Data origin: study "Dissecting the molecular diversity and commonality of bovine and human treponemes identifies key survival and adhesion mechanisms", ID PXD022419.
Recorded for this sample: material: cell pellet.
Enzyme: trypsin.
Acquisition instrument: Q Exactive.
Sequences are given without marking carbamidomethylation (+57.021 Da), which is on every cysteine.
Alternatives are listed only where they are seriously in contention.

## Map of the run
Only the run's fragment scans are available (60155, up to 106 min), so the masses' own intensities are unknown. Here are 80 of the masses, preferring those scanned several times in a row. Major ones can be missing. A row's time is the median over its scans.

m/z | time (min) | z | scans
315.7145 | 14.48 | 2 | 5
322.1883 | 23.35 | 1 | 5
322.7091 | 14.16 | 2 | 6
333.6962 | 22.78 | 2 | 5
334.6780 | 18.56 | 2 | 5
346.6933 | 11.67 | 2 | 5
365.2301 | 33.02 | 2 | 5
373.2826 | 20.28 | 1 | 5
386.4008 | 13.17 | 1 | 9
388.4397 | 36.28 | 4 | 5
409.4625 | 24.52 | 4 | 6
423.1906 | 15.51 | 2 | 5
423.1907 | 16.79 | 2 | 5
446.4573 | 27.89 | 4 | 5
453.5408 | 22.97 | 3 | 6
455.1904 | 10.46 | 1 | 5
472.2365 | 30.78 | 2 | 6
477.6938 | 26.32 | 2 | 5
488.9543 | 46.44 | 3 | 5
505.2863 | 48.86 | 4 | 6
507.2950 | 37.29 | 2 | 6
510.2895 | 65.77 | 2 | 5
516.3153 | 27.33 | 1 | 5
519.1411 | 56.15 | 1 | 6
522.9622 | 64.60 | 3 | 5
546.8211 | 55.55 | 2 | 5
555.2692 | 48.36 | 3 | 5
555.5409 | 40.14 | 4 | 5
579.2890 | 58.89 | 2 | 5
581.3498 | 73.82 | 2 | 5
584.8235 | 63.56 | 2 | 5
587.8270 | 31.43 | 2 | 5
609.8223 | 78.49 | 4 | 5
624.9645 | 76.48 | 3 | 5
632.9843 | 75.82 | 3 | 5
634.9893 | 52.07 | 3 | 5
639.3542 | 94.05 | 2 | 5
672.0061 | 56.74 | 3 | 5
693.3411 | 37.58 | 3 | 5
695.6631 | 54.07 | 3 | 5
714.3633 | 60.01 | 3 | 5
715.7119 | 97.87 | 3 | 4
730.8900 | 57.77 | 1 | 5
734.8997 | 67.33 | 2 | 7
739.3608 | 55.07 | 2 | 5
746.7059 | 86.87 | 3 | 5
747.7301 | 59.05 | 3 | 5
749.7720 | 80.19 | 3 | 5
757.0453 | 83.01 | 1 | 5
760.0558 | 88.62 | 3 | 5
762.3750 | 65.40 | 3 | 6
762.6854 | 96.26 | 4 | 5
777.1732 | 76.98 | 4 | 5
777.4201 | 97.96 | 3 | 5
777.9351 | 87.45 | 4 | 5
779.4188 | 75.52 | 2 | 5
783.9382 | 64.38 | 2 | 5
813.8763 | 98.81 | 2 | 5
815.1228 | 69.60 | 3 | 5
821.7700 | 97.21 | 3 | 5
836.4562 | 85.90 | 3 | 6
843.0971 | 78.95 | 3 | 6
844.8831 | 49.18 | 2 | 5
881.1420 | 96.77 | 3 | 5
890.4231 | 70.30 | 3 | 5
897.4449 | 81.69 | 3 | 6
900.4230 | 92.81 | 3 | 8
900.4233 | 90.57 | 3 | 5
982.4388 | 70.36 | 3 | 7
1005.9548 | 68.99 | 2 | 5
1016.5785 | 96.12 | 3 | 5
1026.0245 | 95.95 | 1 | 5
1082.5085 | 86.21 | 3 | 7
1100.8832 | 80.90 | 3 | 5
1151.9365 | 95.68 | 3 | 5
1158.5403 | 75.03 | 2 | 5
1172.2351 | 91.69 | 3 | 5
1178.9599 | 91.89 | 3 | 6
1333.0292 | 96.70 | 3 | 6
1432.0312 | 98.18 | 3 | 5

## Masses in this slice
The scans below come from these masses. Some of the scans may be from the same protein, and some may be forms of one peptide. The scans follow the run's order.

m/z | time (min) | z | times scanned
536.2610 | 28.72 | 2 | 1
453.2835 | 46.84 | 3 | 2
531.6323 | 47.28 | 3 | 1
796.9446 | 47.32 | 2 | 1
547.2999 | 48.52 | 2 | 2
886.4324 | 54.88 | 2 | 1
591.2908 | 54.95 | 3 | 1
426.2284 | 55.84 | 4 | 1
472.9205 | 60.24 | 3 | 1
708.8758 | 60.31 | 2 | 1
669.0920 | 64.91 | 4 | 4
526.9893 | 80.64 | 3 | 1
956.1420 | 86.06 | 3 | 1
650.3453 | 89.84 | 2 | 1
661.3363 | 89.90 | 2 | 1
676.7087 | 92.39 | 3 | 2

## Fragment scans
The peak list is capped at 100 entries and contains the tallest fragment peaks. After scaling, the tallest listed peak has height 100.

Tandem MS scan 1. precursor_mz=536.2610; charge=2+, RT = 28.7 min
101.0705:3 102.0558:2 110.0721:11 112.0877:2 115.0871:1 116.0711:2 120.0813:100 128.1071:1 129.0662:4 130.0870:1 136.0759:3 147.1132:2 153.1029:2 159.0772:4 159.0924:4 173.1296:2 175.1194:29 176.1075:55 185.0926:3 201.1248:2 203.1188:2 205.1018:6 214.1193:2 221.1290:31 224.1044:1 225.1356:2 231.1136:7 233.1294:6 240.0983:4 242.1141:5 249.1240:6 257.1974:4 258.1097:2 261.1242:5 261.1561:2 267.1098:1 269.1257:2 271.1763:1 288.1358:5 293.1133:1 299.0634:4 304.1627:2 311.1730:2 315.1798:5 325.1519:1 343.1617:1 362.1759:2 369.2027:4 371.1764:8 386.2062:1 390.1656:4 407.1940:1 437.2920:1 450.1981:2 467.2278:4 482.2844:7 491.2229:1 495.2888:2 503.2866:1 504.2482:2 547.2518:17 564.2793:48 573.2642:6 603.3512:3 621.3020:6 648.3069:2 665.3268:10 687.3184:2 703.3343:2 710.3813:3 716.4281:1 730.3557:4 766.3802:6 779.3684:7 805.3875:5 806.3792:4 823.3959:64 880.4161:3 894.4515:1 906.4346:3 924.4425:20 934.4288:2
Peptide matches:
1) FTGTTPYER: very strong
Source protein: Ser/Thr phosphatase family protein (FUT82_10335, A0A0B7GWH9, Treponema phagedenis)
Fragment annotation: immonium E (102.0558); immonium R-NH3 (112.0877); immonium F (120.0813); immonium Y (136.0759); int(TG) (159.0772); y1 (175.1194); a2 (221.1290); b2-H2O (231.1136); int(PY-CO) (233.1294); b2 (249.1240); int(PY) (261.1242); b3-H2O (288.1358); int(YE) (293.1133); y2 (304.1627); int(PYE) (390.1656); b4 (407.1940); y3-NH3 (450.1981); y3 (467.2278); y4-NH3 (547.2518); y4 (564.2793); y5-NH3 (648.3069); y5 (665.3268); y6 (766.3802); y7-H2O (805.3875); y7 (823.3959); y8-H2O (906.4346); y8 (924.4425)

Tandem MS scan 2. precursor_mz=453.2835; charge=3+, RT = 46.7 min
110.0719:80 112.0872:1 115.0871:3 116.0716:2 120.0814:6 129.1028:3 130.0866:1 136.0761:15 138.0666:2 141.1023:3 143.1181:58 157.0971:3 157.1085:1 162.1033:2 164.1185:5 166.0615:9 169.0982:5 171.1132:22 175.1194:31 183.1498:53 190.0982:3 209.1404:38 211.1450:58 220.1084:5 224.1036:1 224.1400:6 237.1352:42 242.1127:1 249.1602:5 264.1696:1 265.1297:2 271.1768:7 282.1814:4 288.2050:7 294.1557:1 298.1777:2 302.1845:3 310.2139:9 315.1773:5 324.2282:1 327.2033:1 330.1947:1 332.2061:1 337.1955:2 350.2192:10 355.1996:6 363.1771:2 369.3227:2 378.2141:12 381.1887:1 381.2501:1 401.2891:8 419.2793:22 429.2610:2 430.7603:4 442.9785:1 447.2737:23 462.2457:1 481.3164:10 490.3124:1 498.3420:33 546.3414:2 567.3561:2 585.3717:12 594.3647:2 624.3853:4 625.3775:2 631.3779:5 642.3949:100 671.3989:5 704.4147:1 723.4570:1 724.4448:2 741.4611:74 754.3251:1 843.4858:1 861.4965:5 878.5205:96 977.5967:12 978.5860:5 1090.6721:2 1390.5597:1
Peptide matches:
1) VAPLVHVGSPLIR: very strong
Source protein: Ser/Thr phosphatase family protein (FUT82_10335, A0A0B7GWH9, Treponema phagedenis)
Fragment annotation: immonium H (110.0719); immonium R-NH3 (112.0872); int(VG-CO) (129.1028); int(AP-CO) (141.1023); a2 (143.1181); int(VG) (157.0971); y1-H2O (157.1085); int(AP) (169.0982); b2 (171.1132); y1 (175.1194); int(PL-CO) (183.1498); int(VH-CO) (209.1404); int(PL) (211.1450); int(GSP-H2O) (224.1036); int(VH) (237.1352); int(GSP) (242.1127); y2-NH3 (271.1768); int(APL) (282.1814); y2 (288.2050); int(HVG) (294.1557); int(SPL) (298.1777); int(PLV) (310.2139); int(PLI) (324.2282); int(LVH) (350.2192); int(GSPL) (355.1996); int(HVGS) (381.1887); b4 (381.2501); y3 (401.2891); b9++ (430.7603); parent-H2O+++ (447.2737); y4-NH3 (481.3164); y4 (498.3420); int(PLVHV) (546.3414); y5-H2O (567.3561); y5 (585.3717); y11++ (594.3647); y6-H2O (624.3853); y6-NH3 (625.3775); y6 (642.3949); y7-H2O (723.4570); y7-NH3 (724.4448); y7 (741.4611); y8-NH3 (861.4965); y8 (878.5205); y9 (977.5967); y10 (1090.6721)

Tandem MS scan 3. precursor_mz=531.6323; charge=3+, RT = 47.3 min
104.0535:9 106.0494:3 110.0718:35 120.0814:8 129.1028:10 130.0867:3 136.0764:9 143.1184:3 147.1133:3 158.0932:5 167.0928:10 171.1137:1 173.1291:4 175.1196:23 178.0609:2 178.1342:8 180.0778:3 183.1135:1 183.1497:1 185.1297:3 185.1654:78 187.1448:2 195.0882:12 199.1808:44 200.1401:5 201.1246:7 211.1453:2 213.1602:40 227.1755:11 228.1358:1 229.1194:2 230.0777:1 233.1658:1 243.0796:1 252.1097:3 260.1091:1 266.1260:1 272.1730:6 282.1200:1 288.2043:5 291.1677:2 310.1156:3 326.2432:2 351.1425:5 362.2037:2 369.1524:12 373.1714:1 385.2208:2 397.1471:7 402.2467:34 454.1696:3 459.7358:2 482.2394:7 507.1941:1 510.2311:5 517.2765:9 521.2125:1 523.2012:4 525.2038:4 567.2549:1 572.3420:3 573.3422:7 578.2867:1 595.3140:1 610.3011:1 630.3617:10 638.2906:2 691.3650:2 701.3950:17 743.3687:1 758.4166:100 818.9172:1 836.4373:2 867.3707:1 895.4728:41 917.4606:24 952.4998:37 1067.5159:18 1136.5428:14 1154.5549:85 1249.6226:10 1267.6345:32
Peptide matches:
1) VLIISDGHGAIDNLR: very strong
Source protein: Ser/Thr phosphatase family protein (FUT82_10335, A0A0B7GWH9, Treponema phagedenis)
Fragment annotation: immonium H (110.0718); y1-NH3 (158.0932); int(GH-CO) (167.0928); int(IS-CO) (173.1291); y1 (175.1196); int(IS-H2O) (183.1135); int(AI) (185.1297); a2 (185.1654); int(GH) (195.0882); int(LI-CO) (199.1808); int(NL-CO) (200.1401); int(IS) (201.1246); b2 (213.1602); int(LI) (227.1755); int(NL) (228.1358); int(ID) (229.1194); int(DN) (230.0777); int(GHG) (252.1097); int(HGA) (266.1260); y2 (288.2043); int(DGH) (310.1156); b3 (326.2432); int(ISDG) (373.1714); y3-NH3 (385.2208); int(SDGH) (397.1471); y3 (402.2467); y4 (517.2765); y5 (630.3617); y6 (701.3950); y7 (758.4166); y8 (895.4728); y9 (952.4998); y10 (1067.5159); y11-H2O (1136.5428); y11 (1154.5549); y12-H2O (1249.6226); y12 (1267.6345)

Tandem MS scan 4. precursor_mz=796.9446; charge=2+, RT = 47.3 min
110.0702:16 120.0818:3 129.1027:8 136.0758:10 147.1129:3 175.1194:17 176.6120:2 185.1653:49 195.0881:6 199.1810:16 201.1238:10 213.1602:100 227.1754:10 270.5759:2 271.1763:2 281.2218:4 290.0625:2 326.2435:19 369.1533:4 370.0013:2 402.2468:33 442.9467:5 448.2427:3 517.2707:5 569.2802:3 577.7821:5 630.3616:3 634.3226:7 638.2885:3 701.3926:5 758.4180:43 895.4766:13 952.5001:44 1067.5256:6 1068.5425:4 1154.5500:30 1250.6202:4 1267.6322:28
Same neutral mass as scan 3, in a different charge state and at about the same time. Shared peaks include scan 3's y5, y6, y7, y8, y9, y10, y11 and y12.
Peptide matches:
1) VLIISDGHGAIDNLR: very strong
Source protein: Ser/Thr phosphatase family protein (FUT82_10335, A0A0B7GWH9, Treponema phagedenis)
Fragment annotation: immonium H (110.0702); y1 (175.1194); a2 (185.1653); int(GH) (195.0881); int(LI-CO) (199.1810); int(IS) (201.1238); b2 (213.1602); int(LI) (227.1754); y2-NH3 (271.1763); b3 (326.2435); y3 (402.2468); y8++ (448.2427); y4 (517.2707); y11++ (577.7821); y5 (630.3616); y12++ (634.3226); y6 (701.3926); y7 (758.4180); y8 (895.4766); y9 (952.5001); y10 (1067.5256); y11 (1154.5500); y12-NH3 (1250.6202); y12 (1267.6322)

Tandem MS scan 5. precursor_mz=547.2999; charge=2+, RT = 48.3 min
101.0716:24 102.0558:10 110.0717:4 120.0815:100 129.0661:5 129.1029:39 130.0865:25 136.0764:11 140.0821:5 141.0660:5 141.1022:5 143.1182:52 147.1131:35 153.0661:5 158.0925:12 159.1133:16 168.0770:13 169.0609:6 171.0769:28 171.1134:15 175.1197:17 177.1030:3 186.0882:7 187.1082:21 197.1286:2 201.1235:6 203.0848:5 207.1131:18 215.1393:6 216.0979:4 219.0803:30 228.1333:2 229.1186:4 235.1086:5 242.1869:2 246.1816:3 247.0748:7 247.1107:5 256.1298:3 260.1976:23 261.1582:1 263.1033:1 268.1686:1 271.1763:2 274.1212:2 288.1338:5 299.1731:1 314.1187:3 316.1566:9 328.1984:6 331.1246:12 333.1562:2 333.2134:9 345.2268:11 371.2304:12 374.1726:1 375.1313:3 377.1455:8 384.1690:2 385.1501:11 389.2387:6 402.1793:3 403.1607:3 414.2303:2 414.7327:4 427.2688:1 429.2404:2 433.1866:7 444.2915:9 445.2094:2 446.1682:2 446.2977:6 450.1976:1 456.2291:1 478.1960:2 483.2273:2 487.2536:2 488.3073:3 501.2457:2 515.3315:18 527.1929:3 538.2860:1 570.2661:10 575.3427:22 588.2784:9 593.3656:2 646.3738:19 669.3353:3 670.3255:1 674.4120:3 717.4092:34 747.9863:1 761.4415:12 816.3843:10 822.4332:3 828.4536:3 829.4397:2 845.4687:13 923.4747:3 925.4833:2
Peptide matches:
1) QGFSVSVELK: very strong
Source protein: Ser/Thr phosphatase family protein (FUT82_10335, A0A0B7GWH9, Treponema phagedenis)
Fragment annotation: a1 (101.0716); immonium E (102.0558); immonium F (120.0815); y1-H2O (129.1029); y1-NH3 (130.0865); y1 (147.1131); a2 (158.0925); b2-H2O (168.0770); b2-NH3 (169.0609); b2 (186.0882); y2-H2O (242.1869); y2 (260.1976); b3 (333.1562); y3-H2O (371.2304); y3 (389.2387); b4-H2O (402.1793); b4-NH3 (403.1607); y4 (488.3073); b5-H2O (501.2457); parent-H2O++ (538.2860); y5 (575.3427); b6-H2O (588.2784); y6 (674.4120); y7 (761.4415); b8-H2O (816.3843)
Apparently also in the isolation window: DMQAMAVGLR (2+, m/z 546.27): y1 (175.1197); b2 (247.0748); y3 (345.2268); b3 (375.1313); y4 (444.2915); b4 (446.1682); y5 (515.3315); y6 (646.3738); y7 (717.4092); y8 (845.4687)

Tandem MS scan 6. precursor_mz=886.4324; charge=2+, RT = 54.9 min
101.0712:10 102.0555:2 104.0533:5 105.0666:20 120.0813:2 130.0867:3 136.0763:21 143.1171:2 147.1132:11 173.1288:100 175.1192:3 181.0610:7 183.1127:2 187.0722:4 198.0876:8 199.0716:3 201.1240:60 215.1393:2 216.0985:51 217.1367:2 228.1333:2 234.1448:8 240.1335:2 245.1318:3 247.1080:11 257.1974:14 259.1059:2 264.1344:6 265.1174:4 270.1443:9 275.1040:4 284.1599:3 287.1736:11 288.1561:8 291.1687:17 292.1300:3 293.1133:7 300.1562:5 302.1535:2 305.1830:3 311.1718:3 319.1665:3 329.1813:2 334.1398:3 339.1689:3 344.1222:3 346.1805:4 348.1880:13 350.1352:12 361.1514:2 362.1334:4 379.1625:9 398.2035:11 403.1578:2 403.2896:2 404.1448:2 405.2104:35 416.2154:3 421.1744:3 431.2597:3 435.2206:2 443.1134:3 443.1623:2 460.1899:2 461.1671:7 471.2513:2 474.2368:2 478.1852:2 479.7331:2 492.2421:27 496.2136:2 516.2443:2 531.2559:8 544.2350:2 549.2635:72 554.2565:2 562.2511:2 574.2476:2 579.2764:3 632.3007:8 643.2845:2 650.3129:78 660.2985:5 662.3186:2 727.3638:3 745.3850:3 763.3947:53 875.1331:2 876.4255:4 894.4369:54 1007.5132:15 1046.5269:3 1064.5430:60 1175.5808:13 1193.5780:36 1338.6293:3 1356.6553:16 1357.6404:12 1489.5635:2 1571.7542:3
Peptide matches:
1) SLSQYEGLMLTGSGGGSK: very strong
Source protein: Ser/Thr phosphatase family protein (FUT82_10335, A0A0B7GWH9, Treponema phagedenis)
Fragment annotation: immonium Q (101.0712); immonium E (102.0555); immonium M (104.0533); y1-NH3 (130.0867); immonium Y (136.0763); y1 (147.1132); a2 (173.1288); b2-H2O (183.1127); int(EG) (187.0722); int(SQ-H2O) (198.0876); b2 (201.1240); int(LT) (215.1393); int(SQ) (216.0985); int(LM-CO) (217.1367); y2 (234.1448); int(LM) (245.1318); int(GSGG) (259.1059); int(QY-CO) (264.1344); int(YE-CO) (265.1174); b3-H2O (270.1443); int(YE-H2O) (275.1040); b3 (288.1561); y3 (291.1687); int(QY) (292.1300); int(YE) (293.1133); int(EGL) (300.1562); int(GLM) (302.1535); int(LSQ-H2O) (311.1718); int(LSQ) (329.1813); int(MLT) (346.1805); y4 (348.1880); int(YEG) (350.1352); int(SQY-H2O) (361.1514); int(SQY) (379.1625); b4-H2O (398.2035); y5 (405.2104); b4 (416.2154); int(QYE) (421.1744); y6-H2O (474.2368); y6 (492.2421); y7-H2O (531.2559); y7 (549.2635); b5-NH3 (562.2511); b5 (579.2764); y8-H2O (632.3007); y8 (650.3129); y9-H2O (745.3850); y9 (763.3947); y10-H2O (876.4255); y10 (894.4369); y11 (1007.5132); y12-H2O (1046.5269); y12 (1064.5430); y13-H2O (1175.5808); y13 (1193.5780); y14-H2O (1338.6293); y14 (1356.6553); y16 (1571.7542)

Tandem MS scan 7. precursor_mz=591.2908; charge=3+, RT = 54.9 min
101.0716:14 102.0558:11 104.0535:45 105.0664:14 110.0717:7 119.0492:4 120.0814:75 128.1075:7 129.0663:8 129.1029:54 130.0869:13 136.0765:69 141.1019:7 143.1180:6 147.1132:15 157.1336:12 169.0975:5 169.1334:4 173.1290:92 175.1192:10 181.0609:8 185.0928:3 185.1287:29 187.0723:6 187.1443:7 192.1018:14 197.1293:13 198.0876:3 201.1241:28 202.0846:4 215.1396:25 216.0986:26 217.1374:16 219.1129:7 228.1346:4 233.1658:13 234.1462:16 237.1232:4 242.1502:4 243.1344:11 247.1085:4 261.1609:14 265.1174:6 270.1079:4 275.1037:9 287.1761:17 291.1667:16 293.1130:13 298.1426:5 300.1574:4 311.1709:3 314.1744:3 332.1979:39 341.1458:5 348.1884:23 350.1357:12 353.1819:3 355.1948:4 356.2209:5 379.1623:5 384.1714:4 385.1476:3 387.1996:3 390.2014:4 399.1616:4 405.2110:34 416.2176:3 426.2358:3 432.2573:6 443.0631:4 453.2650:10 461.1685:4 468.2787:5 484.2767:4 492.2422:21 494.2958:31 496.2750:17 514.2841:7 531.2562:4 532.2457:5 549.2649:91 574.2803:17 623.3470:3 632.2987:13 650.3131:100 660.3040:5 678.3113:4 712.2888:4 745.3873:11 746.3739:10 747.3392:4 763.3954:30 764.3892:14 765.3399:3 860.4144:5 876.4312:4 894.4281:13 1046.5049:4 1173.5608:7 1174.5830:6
Same neutral mass as scan 6, in a different charge state and at about the same time. The peaks in common include scan 6's y3, y4, y5, y6, y7, y8, y9 and y10.
Peptide matches:
1) SLSQYEGLMLTGSGGGSK: very strong
Source protein: Ser/Thr phosphatase family protein (FUT82_10335, A0A0B7GWH9, Treponema phagedenis)
Fragment annotation: immonium Q (101.0716); immonium E (102.0558); immonium M (104.0535); y1-H2O (129.1029); y1-NH3 (130.0869); immonium Y (136.0765); y1 (147.1132); a2 (173.1290); int(EG) (187.0723); int(LT-CO) (187.1443); int(LT-H2O) (197.1293); int(SQ-H2O) (198.0876); b2 (201.1241); int(GSG) (202.0846); int(LT) (215.1396); int(SQ) (216.0986); y2 (234.1462); int(YE-CO) (265.1174); int(YE-H2O) (275.1037); y3 (291.1667); int(YE) (293.1130); int(EGL) (300.1574); y4 (348.1884); int(YEG) (350.1357); int(SQY) (379.1623); y5-H2O (387.1996); y5 (405.2110); b4 (416.2176); y6 (492.2422); y7-H2O (531.2562); y7 (549.2649); y8-H2O (632.2987); y8 (650.3131); y9-H2O (745.3873); y9-NH3 (746.3739); b7-H2O (747.3392); y9 (763.3954); b7 (765.3399); b8-H2O (860.4144); y10-H2O (876.4312); y10 (894.4281)

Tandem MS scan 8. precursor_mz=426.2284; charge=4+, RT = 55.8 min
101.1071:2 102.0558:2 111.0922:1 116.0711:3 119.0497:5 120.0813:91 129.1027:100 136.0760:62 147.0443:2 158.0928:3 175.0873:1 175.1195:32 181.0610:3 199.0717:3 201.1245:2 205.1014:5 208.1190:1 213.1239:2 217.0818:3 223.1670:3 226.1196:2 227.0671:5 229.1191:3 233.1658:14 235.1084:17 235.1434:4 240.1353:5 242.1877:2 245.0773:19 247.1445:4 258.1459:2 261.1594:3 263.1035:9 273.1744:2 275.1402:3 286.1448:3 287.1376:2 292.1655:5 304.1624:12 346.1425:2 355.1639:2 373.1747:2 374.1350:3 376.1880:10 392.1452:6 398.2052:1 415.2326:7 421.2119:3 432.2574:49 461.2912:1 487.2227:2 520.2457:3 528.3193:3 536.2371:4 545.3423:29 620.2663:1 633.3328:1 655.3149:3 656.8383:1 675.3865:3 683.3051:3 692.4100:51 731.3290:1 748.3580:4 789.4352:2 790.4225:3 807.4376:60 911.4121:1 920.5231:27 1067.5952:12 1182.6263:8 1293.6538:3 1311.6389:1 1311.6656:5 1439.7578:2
Peptide matches:
1) VYKEDFLDFIKER: very strong
Source protein: Response regulator receiver domain protein (TPHV1_10294, A0A0B7GVD0, Treponema phagedenis)
Fragment annotation: immonium K (101.1071); immonium E (102.0558); immonium F (120.0813); immonium Y (136.0760); y1-NH3 (158.0928); y1 (175.1195); int(LD-CO) (201.1245); y3-NH3++ (208.1190); int(ED-CO) (217.0818); int(ED-H2O) (227.0671); int(LD) (229.1191); int(FL-CO) (233.1658); int(DF-CO) (235.1084); a2 (235.1434); int(KE-H2O) (240.1353); int(IK) (242.1877); int(ED) (245.0773); int(KE) (258.1459); int(FL) (261.1594); int(DF) (263.1035); y4++ (273.1744); y2-NH3 (287.1376); int(YK) (292.1655); y2 (304.1624); int(KED-H2O) (355.1639); int(KED) (373.1747); int(EDF-H2O) (374.1350); int(DFL) (376.1880); int(EDF) (392.1452); y3-NH3 (415.2326); int(YKE) (421.2119); y3 (432.2574); int(KEDF) (520.2457); y4-NH3 (528.3193); int(YKED) (536.2371); y4 (545.3423); y5-NH3 (675.3865); y5 (692.4100); y6-H2O (789.4352); y6 (807.4376); y7 (920.5231); y8 (1067.5952); y9 (1182.6263); y10-H2O (1293.6538); y10 (1311.6656); y11 (1439.7578)

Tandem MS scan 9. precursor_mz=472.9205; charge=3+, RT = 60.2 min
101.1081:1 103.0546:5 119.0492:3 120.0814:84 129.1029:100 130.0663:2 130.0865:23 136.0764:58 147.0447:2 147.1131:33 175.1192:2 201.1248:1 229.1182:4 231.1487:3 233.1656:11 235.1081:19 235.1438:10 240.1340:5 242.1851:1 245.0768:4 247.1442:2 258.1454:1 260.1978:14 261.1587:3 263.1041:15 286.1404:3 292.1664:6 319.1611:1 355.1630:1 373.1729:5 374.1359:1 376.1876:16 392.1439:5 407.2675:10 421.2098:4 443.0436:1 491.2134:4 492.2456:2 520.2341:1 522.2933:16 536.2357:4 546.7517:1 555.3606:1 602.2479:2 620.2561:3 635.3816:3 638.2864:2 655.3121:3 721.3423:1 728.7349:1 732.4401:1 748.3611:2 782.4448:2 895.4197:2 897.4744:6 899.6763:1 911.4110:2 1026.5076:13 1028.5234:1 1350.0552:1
Against scan 8, the neutral mass is about 285.14 Da lighter. Shifted by that mass: that scan's y3 to 147.1131 (y1 here), y4 to 260.1978 (y2 here), y5 to 407.2675 (y3 here), y6 to 522.2933 (y4 here), y7 to 635.3816 (y5 here).
Peptide matches:
1) VYKEDFLDFIK: very strong
Source protein: Response regulator receiver domain protein (TPHV1_10294, A0A0B7GVD0, Treponema phagedenis)
Fragment annotation: immonium K (101.1081); immonium F (120.0814); y1-H2O (129.1029); y1-NH3 (130.0865); immonium Y (136.0764); y1 (147.1131); int(LD-CO) (201.1248); int(LD) (229.1182); int(FL-CO) (233.1656); int(DF-CO) (235.1081); a2 (235.1438); int(KE-H2O) (240.1340); y2-H2O (242.1851); int(ED) (245.0768); int(KE) (258.1454); y2 (260.1978); int(FL) (261.1587); int(DF) (263.1041); int(YK) (292.1664); int(KED-H2O) (355.1630); int(KED) (373.1729); int(EDF-H2O) (374.1359); int(DFL) (376.1876); int(EDF) (392.1439); y3 (407.2675); int(YKE) (421.2098); int(DFLD) (491.2134); y4 (522.2933); int(YKED) (536.2357); y5 (635.3816); y6 (782.4448); y7 (897.4744); y8 (1026.5076)

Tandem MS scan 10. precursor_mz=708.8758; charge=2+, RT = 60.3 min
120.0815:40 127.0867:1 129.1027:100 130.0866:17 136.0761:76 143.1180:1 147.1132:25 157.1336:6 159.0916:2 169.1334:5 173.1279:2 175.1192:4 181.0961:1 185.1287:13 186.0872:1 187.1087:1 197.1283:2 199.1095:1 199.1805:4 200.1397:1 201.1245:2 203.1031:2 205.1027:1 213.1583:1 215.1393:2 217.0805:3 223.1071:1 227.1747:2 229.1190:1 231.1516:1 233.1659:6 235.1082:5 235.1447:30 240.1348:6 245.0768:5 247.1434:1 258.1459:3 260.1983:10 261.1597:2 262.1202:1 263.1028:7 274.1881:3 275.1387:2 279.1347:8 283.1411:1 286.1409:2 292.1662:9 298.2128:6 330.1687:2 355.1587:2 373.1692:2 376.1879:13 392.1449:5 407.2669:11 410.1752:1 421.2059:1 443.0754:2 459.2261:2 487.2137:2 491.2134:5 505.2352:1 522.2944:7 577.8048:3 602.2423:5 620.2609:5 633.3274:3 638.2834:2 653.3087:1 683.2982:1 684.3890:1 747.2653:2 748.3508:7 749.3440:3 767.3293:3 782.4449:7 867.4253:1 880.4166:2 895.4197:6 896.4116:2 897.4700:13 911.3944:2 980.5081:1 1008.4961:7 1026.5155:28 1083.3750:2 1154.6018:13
Same neutral mass as scan 9, in a different charge state and at about the same time. Recurring here: scan 9's y1, y2, y3, y4, y6, y7 and y8.
Peptide matches:
1) VYKEDFLDFIK: very strong
Source protein: Response regulator receiver domain protein (TPHV1_10294, A0A0B7GVD0, Treponema phagedenis)
Fragment annotation: immonium F (120.0815); y1-H2O (129.1027); y1-NH3 (130.0866); immonium Y (136.0761); y1 (147.1132); int(LD-CO) (201.1245); int(ED-CO) (217.0805); int(LD) (229.1190); int(FL-CO) (233.1659); int(DF-CO) (235.1082); a2 (235.1447); int(KE-H2O) (240.1348); int(ED) (245.0768); int(KE) (258.1459); y2 (260.1983); int(FL) (261.1597); int(DF) (263.1028); int(YK) (292.1662); int(KED-H2O) (355.1587); int(KED) (373.1692); int(DFL) (376.1879); int(EDF) (392.1449); y3 (407.2669); int(YKE) (421.2059); int(DFLD) (491.2134); y4 (522.2944); y9++ (577.8048); y6 (782.4449); y7 (897.4700); y8-H2O (1008.4961); y8 (1026.5155); y9 (1154.6018)

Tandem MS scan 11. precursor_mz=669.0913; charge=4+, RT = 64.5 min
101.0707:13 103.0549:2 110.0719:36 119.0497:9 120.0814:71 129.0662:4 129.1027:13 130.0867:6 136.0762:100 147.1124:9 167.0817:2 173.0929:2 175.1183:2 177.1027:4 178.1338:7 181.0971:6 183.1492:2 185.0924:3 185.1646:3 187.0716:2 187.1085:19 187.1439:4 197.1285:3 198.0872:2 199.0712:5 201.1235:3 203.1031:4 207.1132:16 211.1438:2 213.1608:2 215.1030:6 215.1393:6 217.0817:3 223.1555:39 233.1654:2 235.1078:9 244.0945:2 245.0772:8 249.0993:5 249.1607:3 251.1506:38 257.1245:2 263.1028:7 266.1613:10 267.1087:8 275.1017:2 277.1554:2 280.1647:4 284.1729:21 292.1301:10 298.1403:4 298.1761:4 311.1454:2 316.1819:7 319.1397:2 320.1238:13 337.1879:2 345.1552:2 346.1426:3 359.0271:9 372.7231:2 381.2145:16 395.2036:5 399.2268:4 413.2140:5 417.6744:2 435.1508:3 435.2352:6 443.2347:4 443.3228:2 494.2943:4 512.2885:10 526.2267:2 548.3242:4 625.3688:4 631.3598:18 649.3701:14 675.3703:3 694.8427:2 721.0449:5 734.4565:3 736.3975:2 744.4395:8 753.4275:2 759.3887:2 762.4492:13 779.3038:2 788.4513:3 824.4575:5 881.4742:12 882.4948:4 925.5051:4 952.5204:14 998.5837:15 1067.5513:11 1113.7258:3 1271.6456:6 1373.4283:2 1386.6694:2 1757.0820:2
Peptide matches:
1) HIPSLTLYQSFDGFDAGAQLVQ(deam)HK: very strong
Source protein: Response regulator receiver domain protein (TPHV1_10294, A0A0B7GVD0, Treponema phagedenis)
Fragment annotation: immonium Q (101.0707); immonium H (110.0719); immonium F (120.0814); int(AG) (129.0662); y1-H2O (129.1027); y1-NH3 (130.0867); immonium Y (136.0762); y1 (147.1124); int(PS-H2O) (167.0817); int(IP-CO) (183.1492); int(PS) (185.0924); int(LV-CO) (185.1646); int(DA) (187.0716); int(LT-CO) (187.1439); int(LT-H2O) (197.1285); int(SL) (201.1235); y3++ (207.1132); int(IP) (211.1438); int(LV) (213.1608); int(LT) (215.1393); a2 (223.1555); int(SF) (235.1078); int(DAG) (244.0945); int(LY-CO) (249.1607); b2 (251.1506); int(GAQ) (257.1245); int(FD) (263.1028); y2-H2O (266.1613); int(Q(deam)H) (267.1087); int(LY) (277.1554); int(IPS-H2O) (280.1647); y2 (284.1729); int(YQ) (292.1301); int(IPS) (298.1761); b6-H2O++ (316.1819); int(FDG) (320.1238); b7-H2O++ (372.7231); y3-H2O (395.2036); int(PSLT) (399.2268); y3 (413.2140); int(DGFD) (435.1508); b4 (435.2352); y4 (512.2885); b5 (548.3242); y5 (625.3688); b6-H2O (631.3598); b6 (649.3701); int(PSLTLY) (675.3703); a7 (734.4565); y6-NH3 (736.3975); b7-H2O (744.4395); y6 (753.4275); b7 (762.4492); y7 (824.4575); y8 (881.4742); b8 (925.5051); y9 (952.5204); y10 (1067.5513); y12 (1271.6456); y13 (1386.6694)

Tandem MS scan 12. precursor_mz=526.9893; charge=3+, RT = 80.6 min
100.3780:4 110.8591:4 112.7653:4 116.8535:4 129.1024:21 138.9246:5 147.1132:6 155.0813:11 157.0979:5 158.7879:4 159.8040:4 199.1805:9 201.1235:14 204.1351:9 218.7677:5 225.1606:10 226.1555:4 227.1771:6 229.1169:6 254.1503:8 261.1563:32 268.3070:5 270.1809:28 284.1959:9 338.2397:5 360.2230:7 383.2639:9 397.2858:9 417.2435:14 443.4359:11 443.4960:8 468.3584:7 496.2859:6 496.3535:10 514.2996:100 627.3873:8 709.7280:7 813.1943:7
Peptide matches:
1) VGLILLDLDLPGVGGK: very strong
Source protein: Response regulator receiver domain protein (TPHV1_10294, A0A0B7GVD0, Treponema phagedenis)
Fragment annotation: a2 (129.1024); y1 (147.1132); int(PG) (155.0813); b2 (157.0979); int(LI-CO) (199.1805); int(LD-CO) (201.1235); y2 (204.1351); int(LI) (227.1771); int(LD) (229.1169); int(PGV) (254.1503); y3 (261.1563); b3 (270.1809); int(GLI) (284.1959); y4 (360.2230); b4 (383.2639); y5 (417.2435); a5 (468.3584); b5 (496.3535); y6 (514.2996); y7 (627.3873)

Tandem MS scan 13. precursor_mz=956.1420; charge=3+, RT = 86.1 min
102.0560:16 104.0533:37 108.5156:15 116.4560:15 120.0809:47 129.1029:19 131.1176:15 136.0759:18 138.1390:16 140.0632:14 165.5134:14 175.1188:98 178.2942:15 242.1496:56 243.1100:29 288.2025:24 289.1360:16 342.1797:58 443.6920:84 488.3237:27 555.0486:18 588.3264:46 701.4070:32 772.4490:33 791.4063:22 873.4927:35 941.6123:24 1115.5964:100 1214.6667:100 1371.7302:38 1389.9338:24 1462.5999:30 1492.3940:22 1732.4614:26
Peptide matches:
1) IQMFSALEVADMCGVVNQTAINWIR: strong
Source protein: Response regulator receiver domain protein (TPHV1_10294, A0A0B7GVD0, Treponema phagedenis)
Fragment annotation: immonium E (102.0560); immonium M (104.0533); immonium F (120.0809); y1 (175.1188); b2 (242.1496); int(NQ) (243.1100); y2 (288.2025); int(VNQ) (342.1797); y4 (588.3264); y5 (701.4070); y6 (772.4490); b7 (791.4063); y7 (873.4927); y9 (1115.5964); y10 (1214.6667)

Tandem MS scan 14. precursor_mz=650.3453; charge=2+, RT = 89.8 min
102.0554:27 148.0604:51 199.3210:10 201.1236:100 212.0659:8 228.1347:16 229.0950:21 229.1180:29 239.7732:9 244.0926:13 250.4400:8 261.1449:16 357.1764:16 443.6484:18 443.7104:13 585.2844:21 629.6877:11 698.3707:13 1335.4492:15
Peptide matches:
1) DILNEINNLIE: very strong
Source protein: Response regulator receiver domain protein (TPHV1_10294, A0A0B7GVD0, Treponema phagedenis)
Fragment annotation: immonium E (102.0554); y1 (148.0604); a2 (201.1236); int(LN) (228.1347); int(NN) (229.0950); b2 (229.1180); int(NE) (244.0926); y2 (261.1449); int(LNE) (357.1764); b5 (585.2844); b6 (698.3707)

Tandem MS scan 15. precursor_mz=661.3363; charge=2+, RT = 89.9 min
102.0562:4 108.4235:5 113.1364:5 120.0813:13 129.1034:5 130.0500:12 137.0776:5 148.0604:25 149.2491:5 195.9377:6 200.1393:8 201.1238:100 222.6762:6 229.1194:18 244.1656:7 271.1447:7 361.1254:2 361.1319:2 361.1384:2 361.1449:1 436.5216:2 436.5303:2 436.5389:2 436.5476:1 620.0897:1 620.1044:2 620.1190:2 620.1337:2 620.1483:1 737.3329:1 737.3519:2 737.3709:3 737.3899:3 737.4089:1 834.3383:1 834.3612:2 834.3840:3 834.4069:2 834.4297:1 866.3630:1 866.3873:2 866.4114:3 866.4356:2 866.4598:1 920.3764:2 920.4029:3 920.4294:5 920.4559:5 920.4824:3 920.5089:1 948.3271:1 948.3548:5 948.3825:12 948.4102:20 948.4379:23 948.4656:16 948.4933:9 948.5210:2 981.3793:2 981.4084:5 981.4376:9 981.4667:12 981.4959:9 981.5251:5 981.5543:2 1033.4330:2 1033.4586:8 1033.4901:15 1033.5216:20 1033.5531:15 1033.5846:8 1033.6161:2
Peptide matches:
1) DILNEINNLIE and a sodium ion in place of a proton (+21.982 Da), position not fixed by the fragments: strong
Source protein: Response regulator receiver domain protein (TPHV1_10294, A0A0B7GVD0, Treponema phagedenis)
Fragment annotation: immonium E (102.0562); y1-H2O (130.0500); y1 (148.0604); a2 (201.1238); b2 (229.1194); b7 (834.4069); y7 (866.4114); b8 (948.4379)

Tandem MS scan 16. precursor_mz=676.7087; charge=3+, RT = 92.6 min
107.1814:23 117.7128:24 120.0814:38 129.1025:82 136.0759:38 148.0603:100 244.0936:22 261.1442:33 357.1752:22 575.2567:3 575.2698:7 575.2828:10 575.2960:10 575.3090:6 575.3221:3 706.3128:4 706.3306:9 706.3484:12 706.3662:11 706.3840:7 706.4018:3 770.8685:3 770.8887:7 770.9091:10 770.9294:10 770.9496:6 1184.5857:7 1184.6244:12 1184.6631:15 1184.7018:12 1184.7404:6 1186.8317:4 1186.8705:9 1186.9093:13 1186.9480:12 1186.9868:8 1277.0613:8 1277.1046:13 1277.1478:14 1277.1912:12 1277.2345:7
Peptide matches:
1) KPLDFKDILNEINNLIE: strong
Source protein: Response regulator receiver domain protein (TPHV1_10294, A0A0B7GVD0, Treponema phagedenis)
Fragment annotation: immonium F (120.0814); y1 (148.0603); y2 (261.1442); int(LNE) (357.1752); b13++ (770.9294); b10 (1184.6631)

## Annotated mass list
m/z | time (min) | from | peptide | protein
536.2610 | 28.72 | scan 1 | FTGTTPYER | Ser/Thr phosphatase family protein (A0A0B7GWH9)
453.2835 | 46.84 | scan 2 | VAPLVHVGSPLIR | Ser/Thr phosphatase family protein (A0A0B7GWH9)
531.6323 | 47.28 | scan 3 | VLIISDGHGAIDNLR | Ser/Thr phosphatase family protein (A0A0B7GWH9)
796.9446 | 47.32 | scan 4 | VLIISDGHGAIDNLR | Ser/Thr phosphatase family protein (A0A0B7GWH9)
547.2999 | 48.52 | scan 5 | QGFSVSVELK | Ser/Thr phosphatase family protein (A0A0B7GWH9)
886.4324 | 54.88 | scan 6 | SLSQYEGLMLTGSGGGSK | Ser/Thr phosphatase family protein (A0A0B7GWH9)
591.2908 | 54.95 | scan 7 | SLSQYEGLMLTGSGGGSK | Ser/Thr phosphatase family protein (A0A0B7GWH9)
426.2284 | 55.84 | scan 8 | VYKEDFLDFIKER | Response regulator receiver domain protein (A0A0B7GVD0)
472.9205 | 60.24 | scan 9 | VYKEDFLDFIK | Response regulator receiver domain protein (A0A0B7GVD0)
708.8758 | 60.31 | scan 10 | VYKEDFLDFIK | Response regulator receiver domain protein (A0A0B7GVD0)
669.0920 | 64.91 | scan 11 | HIPSLTLYQSFDGFDAGAQLVQ(deam)HK | Response regulator receiver domain protein (A0A0B7GVD0)
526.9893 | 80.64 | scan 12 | VGLILLDLDLPGVGGK | Response regulator receiver domain protein (A0A0B7GVD0)
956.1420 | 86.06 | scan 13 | IQMFSALEVADMCGVVNQTAINWIR | Response regulator receiver domain protein (A0A0B7GVD0)
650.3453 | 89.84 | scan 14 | DILNEINNLIE | Response regulator receiver domain protein (A0A0B7GVD0)
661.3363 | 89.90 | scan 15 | DILNEINNLIE and a sodium ion in place of a proton (+21.982 Da), position not fixed by the fragments | Response regulator receiver domain protein (A0A0B7GVD0)
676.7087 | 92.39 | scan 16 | KPLDFKDILNEINNLIE | Response regulator receiver domain protein (A0A0B7GVD0)

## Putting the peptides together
- Scans 1, 2, 3, 4, 5, 6 and 7: 5 peptides of Ser/Thr phosphatase family protein (FUT82_10335, A0A0B7GWH9, Treponema phagedenis). These scans cover residues 3-17, 84-110, 152-164 and 216-225 of its 227 residues.
- Scans 8, 9, 10, 11, 12, 13, 14, 15 and 16: 7 peptides of Response regulator receiver domain protein (TPHV1_10294, A0A0B7GVD0, Treponema phagedenis). These scans cover residues 10-34, 50-62, 102-141 and 184-200 of its 200 residues.